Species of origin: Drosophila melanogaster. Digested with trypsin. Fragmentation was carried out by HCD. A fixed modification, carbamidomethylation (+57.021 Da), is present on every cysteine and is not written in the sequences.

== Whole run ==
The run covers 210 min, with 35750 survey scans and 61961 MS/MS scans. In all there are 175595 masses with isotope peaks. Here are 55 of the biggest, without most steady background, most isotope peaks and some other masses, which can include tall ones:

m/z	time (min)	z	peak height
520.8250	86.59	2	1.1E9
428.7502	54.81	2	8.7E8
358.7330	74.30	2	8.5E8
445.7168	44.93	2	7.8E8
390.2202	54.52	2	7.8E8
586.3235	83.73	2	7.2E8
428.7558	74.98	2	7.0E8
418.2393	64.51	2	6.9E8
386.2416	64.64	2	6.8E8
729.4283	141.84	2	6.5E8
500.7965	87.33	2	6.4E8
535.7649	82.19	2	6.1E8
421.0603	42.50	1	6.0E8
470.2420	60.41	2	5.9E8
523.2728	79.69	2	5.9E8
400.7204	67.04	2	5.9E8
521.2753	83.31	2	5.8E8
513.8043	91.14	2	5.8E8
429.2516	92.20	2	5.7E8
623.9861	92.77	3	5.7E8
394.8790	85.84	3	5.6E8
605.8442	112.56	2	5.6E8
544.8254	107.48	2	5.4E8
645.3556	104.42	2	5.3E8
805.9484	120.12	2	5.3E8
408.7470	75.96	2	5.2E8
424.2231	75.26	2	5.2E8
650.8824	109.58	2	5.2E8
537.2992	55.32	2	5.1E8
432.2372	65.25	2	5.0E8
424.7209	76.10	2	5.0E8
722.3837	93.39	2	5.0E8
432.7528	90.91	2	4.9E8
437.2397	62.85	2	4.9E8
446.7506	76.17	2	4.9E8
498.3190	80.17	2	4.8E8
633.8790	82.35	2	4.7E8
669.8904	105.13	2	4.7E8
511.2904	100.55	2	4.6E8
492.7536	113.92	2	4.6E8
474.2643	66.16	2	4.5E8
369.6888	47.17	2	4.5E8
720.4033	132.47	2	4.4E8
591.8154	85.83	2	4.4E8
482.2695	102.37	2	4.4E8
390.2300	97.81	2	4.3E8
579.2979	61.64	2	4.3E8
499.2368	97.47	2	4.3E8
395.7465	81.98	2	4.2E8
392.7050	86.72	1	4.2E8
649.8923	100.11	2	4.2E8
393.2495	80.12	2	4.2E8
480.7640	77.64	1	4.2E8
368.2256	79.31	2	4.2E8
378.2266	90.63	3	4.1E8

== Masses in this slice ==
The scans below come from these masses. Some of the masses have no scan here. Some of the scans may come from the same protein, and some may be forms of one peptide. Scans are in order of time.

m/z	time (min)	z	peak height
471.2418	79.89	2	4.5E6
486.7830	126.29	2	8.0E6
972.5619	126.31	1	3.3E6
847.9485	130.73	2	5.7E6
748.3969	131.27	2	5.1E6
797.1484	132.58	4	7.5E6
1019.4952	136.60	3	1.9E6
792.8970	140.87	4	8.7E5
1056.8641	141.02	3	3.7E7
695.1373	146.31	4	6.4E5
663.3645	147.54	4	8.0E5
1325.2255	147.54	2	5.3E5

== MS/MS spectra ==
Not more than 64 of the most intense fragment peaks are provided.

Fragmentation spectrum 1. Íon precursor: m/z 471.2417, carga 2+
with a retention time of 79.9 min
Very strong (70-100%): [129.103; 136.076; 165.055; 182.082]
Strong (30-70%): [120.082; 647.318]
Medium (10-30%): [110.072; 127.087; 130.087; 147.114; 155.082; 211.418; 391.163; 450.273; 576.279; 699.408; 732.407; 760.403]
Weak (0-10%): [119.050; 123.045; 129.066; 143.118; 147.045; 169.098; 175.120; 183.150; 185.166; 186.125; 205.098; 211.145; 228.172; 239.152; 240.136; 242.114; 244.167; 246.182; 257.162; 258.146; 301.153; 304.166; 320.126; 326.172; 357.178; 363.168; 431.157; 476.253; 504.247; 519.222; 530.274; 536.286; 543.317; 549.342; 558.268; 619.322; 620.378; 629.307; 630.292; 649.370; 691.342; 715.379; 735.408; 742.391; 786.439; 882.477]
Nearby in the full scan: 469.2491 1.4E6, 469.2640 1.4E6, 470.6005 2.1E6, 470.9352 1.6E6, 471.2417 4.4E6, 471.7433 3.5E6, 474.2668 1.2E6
Top candidate: KQFGDAIY (confidence 98%)
From: Short/branched chain specific acyl-CoA dehydrogenase, mitochondrial (GH07925p, Q9VVU1)
Fragment annotation: y1+ (182.082) | Y immonium (136.076) | b6+ (647.318) | F immonium (120.082) | b7+ (760.403) | internal-FGDA (391.163) | b5+ (576.279) | a7+ (732.407) | b6-NH3+ (630.292) | b2-NH3+ (240.136) | b6-H2O+ (629.307) | internal-FGD (320.126) | b5-H2O+ (558.268) | b2+ (257.162) | b2-H2O+ (239.152) | a6+ (619.322) | internal-GDAI (357.178) | b7-H2O+ (742.391)

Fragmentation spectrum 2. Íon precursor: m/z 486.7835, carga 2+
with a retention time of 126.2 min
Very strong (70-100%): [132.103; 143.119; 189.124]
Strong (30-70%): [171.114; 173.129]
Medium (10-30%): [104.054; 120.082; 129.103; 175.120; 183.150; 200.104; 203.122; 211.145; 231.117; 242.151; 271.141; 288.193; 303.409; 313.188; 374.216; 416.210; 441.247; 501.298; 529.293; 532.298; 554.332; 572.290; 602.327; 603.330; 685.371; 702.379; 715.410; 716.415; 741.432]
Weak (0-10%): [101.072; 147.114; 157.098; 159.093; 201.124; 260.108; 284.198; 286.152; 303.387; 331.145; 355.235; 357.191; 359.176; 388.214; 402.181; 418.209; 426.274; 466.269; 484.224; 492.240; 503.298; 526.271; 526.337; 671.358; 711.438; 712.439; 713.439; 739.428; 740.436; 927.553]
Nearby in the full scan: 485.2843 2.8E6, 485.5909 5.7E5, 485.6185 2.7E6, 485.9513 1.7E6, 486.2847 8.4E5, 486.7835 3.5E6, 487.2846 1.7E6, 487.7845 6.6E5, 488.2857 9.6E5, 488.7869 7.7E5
Top candidate: IGIAAQMVGL (confidence 99%)
From: Short/branched chain specific acyl-CoA dehydrogenase, mitochondrial (GH07925p, Q9VVU1)
Fragment annotation: y2+ (189.124) | a2+ (143.119) | y1+ (132.103) | b2+ (171.114) | M immonium (104.054) | b6+ (554.332) | internal-GIAA (313.188) | internal-GIA (242.151) | b7+ (685.371) | internal-AAQ (271.141) | y3+ (288.193) | internal-AQM (331.145) | b4+ (355.235) | b5+ (426.274) | internal-AAQM (402.181) | Q immonium (101.072) | b3+ (284.198) | internal-QMV (359.176) | a6+ (526.337)

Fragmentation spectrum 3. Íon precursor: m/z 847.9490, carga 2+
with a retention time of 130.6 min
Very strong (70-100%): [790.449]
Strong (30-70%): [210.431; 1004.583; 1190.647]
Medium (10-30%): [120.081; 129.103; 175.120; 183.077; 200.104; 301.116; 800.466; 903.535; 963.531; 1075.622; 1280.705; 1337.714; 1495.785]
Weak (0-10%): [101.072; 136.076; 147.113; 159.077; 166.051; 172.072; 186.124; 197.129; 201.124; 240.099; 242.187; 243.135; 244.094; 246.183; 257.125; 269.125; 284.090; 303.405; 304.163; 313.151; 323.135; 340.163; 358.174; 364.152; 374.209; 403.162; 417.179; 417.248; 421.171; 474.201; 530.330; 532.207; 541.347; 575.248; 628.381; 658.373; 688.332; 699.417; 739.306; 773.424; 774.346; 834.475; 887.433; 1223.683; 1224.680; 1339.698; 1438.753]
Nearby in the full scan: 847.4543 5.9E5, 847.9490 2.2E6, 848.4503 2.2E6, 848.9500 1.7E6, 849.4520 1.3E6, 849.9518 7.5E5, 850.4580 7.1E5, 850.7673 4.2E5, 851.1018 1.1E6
Top candidate: AQGTFDATIPYLLER (confidence 99%)
From: Short/branched chain specific acyl-CoA dehydrogenase, mitochondrial (GH07925p, Q9VVU1)
Fragment annotation: y6+ (790.449) | y8+ (1004.583) | y10+ (1190.647) | b2+ (200.104) | y9+ (1075.622) | y11+ (1337.714) | y7+ (903.535) | y13+ (1495.785) | F immonium (120.081) | y1+ (175.120) | b2-NH3+ (183.077) | b3+ (257.125) | Y immonium (136.076) | y3+ (417.248) | y6-NH3+ (773.424) | b4-H2O+ (340.163) | y2+ (304.163) | y12+ (1438.753) | b4+ (358.174) | b8-H2O+ (774.346) | internal-GT (159.077) | b3-NH3+ (240.099) | y4+ (530.330) | Q immonium (101.072) | internal-TFD (364.152) | internal-GTFD (421.171) | internal-IPY (374.209) | b9-H2O+ (887.433) | internal-LE (243.135)

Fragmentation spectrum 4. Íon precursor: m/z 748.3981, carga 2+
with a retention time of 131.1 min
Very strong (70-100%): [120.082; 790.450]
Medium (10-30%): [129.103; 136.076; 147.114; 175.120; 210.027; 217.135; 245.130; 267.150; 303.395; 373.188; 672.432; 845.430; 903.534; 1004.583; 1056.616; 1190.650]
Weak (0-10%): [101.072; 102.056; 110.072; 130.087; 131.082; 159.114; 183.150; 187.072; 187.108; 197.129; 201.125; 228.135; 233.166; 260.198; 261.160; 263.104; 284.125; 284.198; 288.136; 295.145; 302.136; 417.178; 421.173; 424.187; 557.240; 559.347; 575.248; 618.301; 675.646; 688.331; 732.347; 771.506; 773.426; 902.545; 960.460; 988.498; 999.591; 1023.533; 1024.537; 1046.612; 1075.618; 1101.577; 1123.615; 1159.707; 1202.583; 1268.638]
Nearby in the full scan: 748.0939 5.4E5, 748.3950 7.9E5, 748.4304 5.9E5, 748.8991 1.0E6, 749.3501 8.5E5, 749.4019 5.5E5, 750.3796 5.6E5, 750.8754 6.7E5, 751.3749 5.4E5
Relative to scan 3, the neutral mass is about 199.10 Da lighter. The peaks in common include scan 3's y1+, y6+, y7+, y8+, y9+ and y10+.
Top candidate: GTFDATIPYLLER (confidence 99%)
From: Short/branched chain specific acyl-CoA dehydrogenase, mitochondrial (GH07925p, Q9VVU1)
Fragment annotation: y6+ (790.450) | F immonium (120.082) | y8+ (1004.583) | y1+ (175.120) | y7+ (903.534) | y10+ (1190.650) | Y immonium (136.076) | y9+ (1075.618) | internal-FD (263.104) | b6-H2O+ (575.248) | b3-H2O+ (288.136) | a2+ (131.082) | internal-DA (187.072) | b7-H2O+ (688.331) | y6-NH3+ (773.426) | E immonium (102.056) | b4+ (421.173)

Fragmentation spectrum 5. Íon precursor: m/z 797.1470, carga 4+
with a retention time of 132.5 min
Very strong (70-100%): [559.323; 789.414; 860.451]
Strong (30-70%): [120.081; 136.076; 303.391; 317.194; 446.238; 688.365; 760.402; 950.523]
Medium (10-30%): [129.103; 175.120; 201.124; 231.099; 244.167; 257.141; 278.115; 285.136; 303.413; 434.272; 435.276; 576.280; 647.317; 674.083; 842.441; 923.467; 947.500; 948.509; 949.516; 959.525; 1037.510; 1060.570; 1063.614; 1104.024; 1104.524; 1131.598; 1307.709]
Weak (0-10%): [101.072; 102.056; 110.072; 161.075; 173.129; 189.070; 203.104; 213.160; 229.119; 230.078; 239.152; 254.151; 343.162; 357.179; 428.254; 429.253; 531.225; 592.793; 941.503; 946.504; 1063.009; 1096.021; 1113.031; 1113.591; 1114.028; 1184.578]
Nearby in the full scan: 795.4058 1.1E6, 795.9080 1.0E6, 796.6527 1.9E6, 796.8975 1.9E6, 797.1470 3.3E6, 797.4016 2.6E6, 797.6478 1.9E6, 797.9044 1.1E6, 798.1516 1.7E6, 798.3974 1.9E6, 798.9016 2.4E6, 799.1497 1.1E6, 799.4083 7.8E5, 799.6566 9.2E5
Top candidate: KQFGDAIYNFQSM(+15.99)QHQIATVATEIEAAR isolated at M+2 (confidence 90%)
From: Short/branched chain specific acyl-CoA dehydrogenase, mitochondrial (GH07925p, Q9VVU1)
Fragment annotation: y7+ (789.414) | y8+ (860.451) | y5+ (559.323) | Y immonium (136.076) | y4+ (446.238) | F immonium (120.081) | b7+ (760.402) | y6+ (688.365) | y3+ (317.194) | b6+ (647.317) | y10+ (1060.570) | y1+ (175.120) | b19-NH3++ (1104.524) | b9+ (1037.510) | b8+ (923.467) | y9+ (959.525) | y8-H2O+ (842.441) | y11+ (1131.598) | internal-YN (278.115) | b19-H2O++ (1104.024) | b5+ (576.280) | internal-TE (231.099) | internal-TV (201.124) | H immonium (110.072) | internal-TV-CO (173.129) | y9-H2O+ (941.503) | Q immonium (101.072) | internal-TE-CO (203.104) | E immonium (102.056) | b2-H2O+ (239.152) | y11-H2O+ (1113.591) | b10+ (1184.578) | internal-GDAI (357.179) | b19++ (1113.031) | b10++ (592.793)

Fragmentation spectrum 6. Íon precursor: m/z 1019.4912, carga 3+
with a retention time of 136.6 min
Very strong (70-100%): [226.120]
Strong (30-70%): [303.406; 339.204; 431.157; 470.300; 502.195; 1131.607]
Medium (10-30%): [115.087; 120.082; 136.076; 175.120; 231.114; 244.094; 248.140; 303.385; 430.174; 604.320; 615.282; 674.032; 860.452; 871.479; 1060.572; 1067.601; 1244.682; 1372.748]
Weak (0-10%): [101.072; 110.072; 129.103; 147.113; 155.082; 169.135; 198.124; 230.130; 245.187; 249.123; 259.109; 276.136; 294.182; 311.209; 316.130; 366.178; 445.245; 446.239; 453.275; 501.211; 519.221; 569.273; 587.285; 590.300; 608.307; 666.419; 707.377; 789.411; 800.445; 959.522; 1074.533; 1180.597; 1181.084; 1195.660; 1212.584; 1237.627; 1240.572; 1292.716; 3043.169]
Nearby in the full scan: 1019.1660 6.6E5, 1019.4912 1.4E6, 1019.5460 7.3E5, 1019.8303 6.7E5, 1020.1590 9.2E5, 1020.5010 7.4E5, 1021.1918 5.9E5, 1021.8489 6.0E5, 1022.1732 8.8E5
Top candidate: QFGDAIYNFQSM(+15.99)QHQIATVATEIEAAR isolated at M+1 (confidence 25%); alternatively QFGDAIYNFQSM(+15.99)Q(+0.98)HQIATVATEIEAAR (confidence 25%); alternatively QFGDAIYNFQ(+0.98)SM(+15.99)QHQIATVATEIEAAR (confidence 25%); alternatively QFGDAIYN(+0.98)FQSM(+15.99)QHQIATVATEIEAAR (confidence 10%)
Deamidation and a 13C precursor both add about 1 Da.
From: Short/branched chain specific acyl-CoA dehydrogenase, mitochondrial (GH07925p, Q9VVU1)
Fragment annotation (first sequence): b4-NH3+ (431.157) | y11+ (1131.607) | b5-NH3+ (502.195) | y8+ (860.452) | F immonium (120.082) | y10+ (1060.572) | Y immonium (136.076) | a2+ (248.140) | y13+ (1372.748) | y12+ (1244.682) | internal-GDA (244.094) | y1+ (175.120) | b4-H2O+ (430.174) | b6-NH3+ (615.282) | b2+ (276.136) | y21++ (1212.584) | y7+ (789.411) | y21-CH4SO++ (1180.597) | H immonium (110.072) | y9+ (959.522) | y4+ (446.239) | b5+ (519.221) | b22-NH3++ (1240.572) | b5-H2O+ (501.211) | b3-NH3+ (316.130) | a1+ (101.072) | b2-NH3+ (259.109)

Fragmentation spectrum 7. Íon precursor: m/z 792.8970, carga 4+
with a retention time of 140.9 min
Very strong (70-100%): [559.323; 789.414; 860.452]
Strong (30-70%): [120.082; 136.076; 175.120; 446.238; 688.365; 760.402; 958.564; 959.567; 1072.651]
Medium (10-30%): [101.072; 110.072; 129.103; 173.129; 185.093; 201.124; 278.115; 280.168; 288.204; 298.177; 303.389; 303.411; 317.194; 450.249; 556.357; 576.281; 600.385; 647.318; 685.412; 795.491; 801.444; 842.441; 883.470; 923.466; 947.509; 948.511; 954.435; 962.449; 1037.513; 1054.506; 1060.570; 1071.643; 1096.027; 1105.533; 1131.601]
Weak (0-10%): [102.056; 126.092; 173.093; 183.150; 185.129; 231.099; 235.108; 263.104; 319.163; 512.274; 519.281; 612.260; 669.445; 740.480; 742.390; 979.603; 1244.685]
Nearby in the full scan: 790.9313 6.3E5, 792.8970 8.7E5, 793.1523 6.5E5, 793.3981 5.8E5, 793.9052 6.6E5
Top candidate: KQFGDAIYNFQSMQHQIATVATEIEAAR isolated at M+1 (confidence 85%)
From: Short/branched chain specific acyl-CoA dehydrogenase, mitochondrial (GH07925p, Q9VVU1)
Fragment annotation: y7+ (789.414) | y8+ (860.452) | y5+ (559.323) | F immonium (120.082) | Y immonium (136.076) | b7+ (760.402) | y4+ (446.238) | y6+ (688.365) | y1+ (175.120) | y3+ (317.194) | b19-H2O++ (1096.027) | y10+ (1060.570) | b9+ (1037.513) | b8+ (923.466) | b16++ (962.449) | H immonium (110.072) | internal-TV-CO (173.129) | y11+ (1131.601) | b6+ (647.318) | Q immonium (101.072) | y8-H2O+ (842.441) | internal-TV (201.124) | y5++ (280.168) | internal-YN (278.115) | b5+ (576.281) | b18++ (1054.506) | internal-HQIA (450.249) | E immonium (102.056) | internal-AT (173.093) | internal-AI (185.129) | internal-TE (231.099) | b7-H2O+ (742.390) | y12+ (1244.685)

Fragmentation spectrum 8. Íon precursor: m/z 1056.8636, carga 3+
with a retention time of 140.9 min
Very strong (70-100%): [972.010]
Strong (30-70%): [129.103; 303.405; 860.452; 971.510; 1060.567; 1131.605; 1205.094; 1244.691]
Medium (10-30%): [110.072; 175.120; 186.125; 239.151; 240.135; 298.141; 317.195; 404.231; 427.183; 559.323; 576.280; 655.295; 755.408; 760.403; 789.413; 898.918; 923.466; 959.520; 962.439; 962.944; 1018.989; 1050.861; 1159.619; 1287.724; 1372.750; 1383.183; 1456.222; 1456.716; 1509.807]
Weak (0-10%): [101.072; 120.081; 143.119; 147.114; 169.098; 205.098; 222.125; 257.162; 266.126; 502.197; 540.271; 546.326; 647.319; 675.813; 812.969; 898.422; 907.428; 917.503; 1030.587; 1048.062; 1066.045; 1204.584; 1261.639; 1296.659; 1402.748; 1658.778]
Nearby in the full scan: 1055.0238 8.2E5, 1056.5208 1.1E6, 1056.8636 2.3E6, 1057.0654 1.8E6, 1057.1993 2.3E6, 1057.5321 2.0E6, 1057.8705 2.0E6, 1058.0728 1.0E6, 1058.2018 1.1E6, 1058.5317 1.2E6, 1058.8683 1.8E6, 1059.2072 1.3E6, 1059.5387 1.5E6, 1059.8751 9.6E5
Top candidate: KQFGDAIYNFQSMQHQIATVATEIEAAR isolated at M+1 (confidence 98%)
From: Short/branched chain specific acyl-CoA dehydrogenase, mitochondrial (GH07925p, Q9VVU1)
Fragment annotation: y11+ (1131.605) | y12+ (1244.691) | y8+ (860.452) | y21++ isotope (1205.094) | y10+ (1060.567) | y13+ (1372.750) | y26++ isotope (1456.716) | b2-H2O+ (239.151) | b2-NH3+ (240.135) | b5+ (576.280) | y9+ (959.520) | b7+ (760.403) | y7+ (789.413) | H immonium (110.072) | y14+ (1509.807) | precursor-NH3+++ (1050.861) | y1+ (175.120) | y14++ (755.408) | y3+ (317.195) | y26++ (1456.222) | y5+ (559.323) | b17++ (1018.989) | b3+ (404.231) | b8+ (923.466) | b15++ isotope (898.918) | F immonium (120.081) | internal-QH (266.126) | b2+ (257.162) | y21++ (1204.584) | b14+ (1658.778) | b4-H2O++ (222.125) | y23++ (1296.659) | Q immonium (101.072) | b6+ (647.319) | y19++ (1066.045) | b15++ (898.422) | internal-FG (205.098)

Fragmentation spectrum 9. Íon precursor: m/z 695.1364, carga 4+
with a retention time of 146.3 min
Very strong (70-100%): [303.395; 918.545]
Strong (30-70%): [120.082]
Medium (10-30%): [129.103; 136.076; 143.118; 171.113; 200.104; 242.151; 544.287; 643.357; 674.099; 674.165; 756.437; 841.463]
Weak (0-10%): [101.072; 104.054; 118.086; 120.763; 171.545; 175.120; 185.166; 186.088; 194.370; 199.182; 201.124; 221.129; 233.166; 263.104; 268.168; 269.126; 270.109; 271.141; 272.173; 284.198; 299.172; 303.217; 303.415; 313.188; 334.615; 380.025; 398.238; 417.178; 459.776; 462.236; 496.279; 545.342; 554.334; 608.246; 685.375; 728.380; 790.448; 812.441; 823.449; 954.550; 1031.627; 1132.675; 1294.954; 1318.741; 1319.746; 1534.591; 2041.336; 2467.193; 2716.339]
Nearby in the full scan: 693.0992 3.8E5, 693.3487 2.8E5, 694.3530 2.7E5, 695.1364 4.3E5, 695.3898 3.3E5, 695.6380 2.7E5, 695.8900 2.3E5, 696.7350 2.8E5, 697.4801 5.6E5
Top candidate: IGIAAQMVGLAQGTFDATIPYLLERK isolated at M+1 (confidence 98%)
From: Short/branched chain specific acyl-CoA dehydrogenase, mitochondrial (GH07925p, Q9VVU1)
Fragment annotation: y7+ (918.545) | F immonium (120.082) | Y immonium (136.076) | b9+ (841.463) | a2+ (143.118) | internal-GIA (242.151) | b2+ (171.113) | y1-H2O+ (129.103) | internal-AQ (200.104) | b6+ (554.334) | y8+ (1031.627) | y9+ (1132.675) | y4+ (545.342) | y14++ (812.441) | M immonium (104.054) | y7++ (459.776) | Q immonium (101.072) | y11+ isotope (1319.746) | b7+ (685.375) | y11+ (1318.741) | internal-FD (263.104) | internal-LAQ (313.188) | internal-QG (186.088) | b3+ (284.198) | y2+ (303.217) | internal-AAQ (271.141) | b9-H2O+ (823.449) | b10+ (954.550)

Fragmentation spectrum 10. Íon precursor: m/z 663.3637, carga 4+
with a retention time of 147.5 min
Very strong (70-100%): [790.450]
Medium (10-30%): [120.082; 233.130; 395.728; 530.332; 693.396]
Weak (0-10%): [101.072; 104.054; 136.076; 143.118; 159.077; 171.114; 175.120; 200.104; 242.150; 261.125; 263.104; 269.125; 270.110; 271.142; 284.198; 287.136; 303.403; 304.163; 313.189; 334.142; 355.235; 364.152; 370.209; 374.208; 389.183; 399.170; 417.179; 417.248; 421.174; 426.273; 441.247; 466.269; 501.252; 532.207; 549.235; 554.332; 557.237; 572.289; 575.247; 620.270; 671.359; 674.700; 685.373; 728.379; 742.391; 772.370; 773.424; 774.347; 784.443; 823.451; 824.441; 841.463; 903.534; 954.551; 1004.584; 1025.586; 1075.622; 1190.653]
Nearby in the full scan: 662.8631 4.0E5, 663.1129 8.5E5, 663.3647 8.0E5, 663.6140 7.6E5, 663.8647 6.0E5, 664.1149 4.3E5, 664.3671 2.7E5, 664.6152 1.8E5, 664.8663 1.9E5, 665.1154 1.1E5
Top candidate: IGIAAQMVGLAQGTFDATIPYLLER isolated at M+2 (confidence 99%)
From: Short/branched chain specific acyl-CoA dehydrogenase, mitochondrial (GH07925p, Q9VVU1)
Fragment annotation: y6+ (790.450) | y4+ (530.332) | y5+ (693.396) | internal-PY-CO (233.130) | y6++ (395.728) | F immonium (120.082) | b9+ (841.463) | y1+ (175.120) | internal-PY (261.125) | y3+ (417.248) | b7+ (685.373) | y7+ (903.534) | b6+ (554.332) | y8+ (1004.584) | internal-IPY (374.208) | b8+ (784.443) | internal-GIA (242.150) | internal-LAQ (313.189) | b10+ (954.551) | y10+ (1190.653) | internal-FD (263.104) | internal-AQ (200.104) | b2+ (171.114) | Q immonium (101.072) | internal-AAQ (271.142) | y9+ (1075.622) | M immonium (104.054) | b4+ (355.235) | a2+ (143.118) | y6-NH3+ (773.424) | b5+ (426.273) | b3+ (284.198) | internal-GT (159.077) | y2+ (304.163) | internal-TFD (364.152) | internal-GLAQ (370.209) | b9-H2O+ (823.451) | b9-NH3+ (824.441) | Y immonium (136.076) | internal-GTFD (421.174) | b11+ (1025.586) | y2-NH3+ (287.136) | internal-FDA (334.142)

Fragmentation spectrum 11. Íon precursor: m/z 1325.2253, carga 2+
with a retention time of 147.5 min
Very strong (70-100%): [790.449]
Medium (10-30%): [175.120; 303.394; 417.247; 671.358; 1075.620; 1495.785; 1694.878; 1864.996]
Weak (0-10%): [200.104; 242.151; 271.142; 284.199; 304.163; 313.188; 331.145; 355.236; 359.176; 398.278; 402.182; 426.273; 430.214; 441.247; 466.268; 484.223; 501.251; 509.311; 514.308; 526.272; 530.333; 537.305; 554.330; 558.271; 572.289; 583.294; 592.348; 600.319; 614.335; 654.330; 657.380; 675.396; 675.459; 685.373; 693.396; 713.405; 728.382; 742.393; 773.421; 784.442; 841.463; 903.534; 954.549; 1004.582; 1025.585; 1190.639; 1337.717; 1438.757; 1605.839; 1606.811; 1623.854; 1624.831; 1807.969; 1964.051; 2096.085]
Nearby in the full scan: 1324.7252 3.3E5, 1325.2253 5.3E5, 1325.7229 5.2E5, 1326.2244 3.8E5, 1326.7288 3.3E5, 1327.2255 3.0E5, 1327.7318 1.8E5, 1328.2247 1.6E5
Top candidate: IGIAAQMVGLAQGTFDATIPYLLER isolated at M+1 (confidence 99%)
From: Short/branched chain specific acyl-CoA dehydrogenase, mitochondrial (GH07925p, Q9VVU1)
Fragment annotation: y6+ (790.449) | y13+ (1495.785) | y9+ (1075.620) | y15+ (1694.878) | y17+ (1864.996) | y3+ (417.247) | y1+ (175.120) | internal-LAQ (313.188) | internal-AAQ (271.142) | y14+ (1623.854) | b7+ (685.373) | y8+ (1004.582) | y11+ (1337.717) | b9+ (841.463) | y10+ (1190.639) | y7+ (903.534) | b8+ (784.442) | b6+ (554.330) | b10+ (954.549) | b5+ (426.273) | internal-GIA (242.151) | y14-NH3+ (1606.811) | y18+ (1964.051) | y4+ (530.333) | internal-AAQM (402.182) | internal-AQ (200.104) | y2+ (304.163) | y12+ (1438.757) | y16+ (1807.969) | b3+ (284.199) | a7+ (657.380) | internal-AQMV (430.214) | a5+ (398.278) | internal-AQM (331.145) | internal-QMV (359.176) | b4+ (355.236) | b6-NH3+ (537.305) | y6-NH3+ (773.421) | y5+ (693.396) | y14-H2O+ (1605.839) | b11+ (1025.585)

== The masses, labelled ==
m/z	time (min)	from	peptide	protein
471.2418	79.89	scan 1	KQFGDAIY	Short/branched chain specific acyl-CoA dehydrogenase, mitochondrial (Q9VVU1)
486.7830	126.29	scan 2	IGIAAQMVGL	Short/branched chain specific acyl-CoA dehydrogenase, mitochondrial (Q9VVU1)
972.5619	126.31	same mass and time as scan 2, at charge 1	IGIAAQMVGL	Short/branched chain specific acyl-CoA dehydrogenase, mitochondrial (Q9VVU1)
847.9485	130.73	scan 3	AQGTFDATIPYLLER	Short/branched chain specific acyl-CoA dehydrogenase, mitochondrial (Q9VVU1)
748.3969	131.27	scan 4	GTFDATIPYLLER	Short/branched chain specific acyl-CoA dehydrogenase, mitochondrial (Q9VVU1)
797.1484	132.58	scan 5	KQFGDAIYNFQSM(+15.99)QHQIATVATEIEAAR isolated at M+2	Short/branched chain specific acyl-CoA dehydrogenase, mitochondrial (Q9VVU1)
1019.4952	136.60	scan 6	QFGDAIYNFQSM(+15.99)QHQIATVATEIEAAR isolated at M+1 (uncertain)	Short/branched chain specific acyl-CoA dehydrogenase, mitochondrial (Q9VVU1)
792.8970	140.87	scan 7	KQFGDAIYNFQSMQHQIATVATEIEAAR isolated at M+1	Short/branched chain specific acyl-CoA dehydrogenase, mitochondrial (Q9VVU1)
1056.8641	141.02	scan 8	KQFGDAIYNFQSMQHQIATVATEIEAAR isolated at M+1	Short/branched chain specific acyl-CoA dehydrogenase, mitochondrial (Q9VVU1)
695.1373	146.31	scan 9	IGIAAQMVGLAQGTFDATIPYLLERK isolated at M+1	Short/branched chain specific acyl-CoA dehydrogenase, mitochondrial (Q9VVU1)
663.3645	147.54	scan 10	IGIAAQMVGLAQGTFDATIPYLLER isolated at M+2	Short/branched chain specific acyl-CoA dehydrogenase, mitochondrial (Q9VVU1)
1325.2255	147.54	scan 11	IGIAAQMVGLAQGTFDATIPYLLER isolated at M+1	Short/branched chain specific acyl-CoA dehydrogenase, mitochondrial (Q9VVU1)

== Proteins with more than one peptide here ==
- Scans 1, 2, 3, 4, 5, 6, 7, 8, 9, 10 and 11: 8 peptides of Short/branched chain specific acyl-CoA dehydrogenase, mitochondrial (GH07925p, Q9VVU1). These scans cover residues 275-327 of its 414 residues.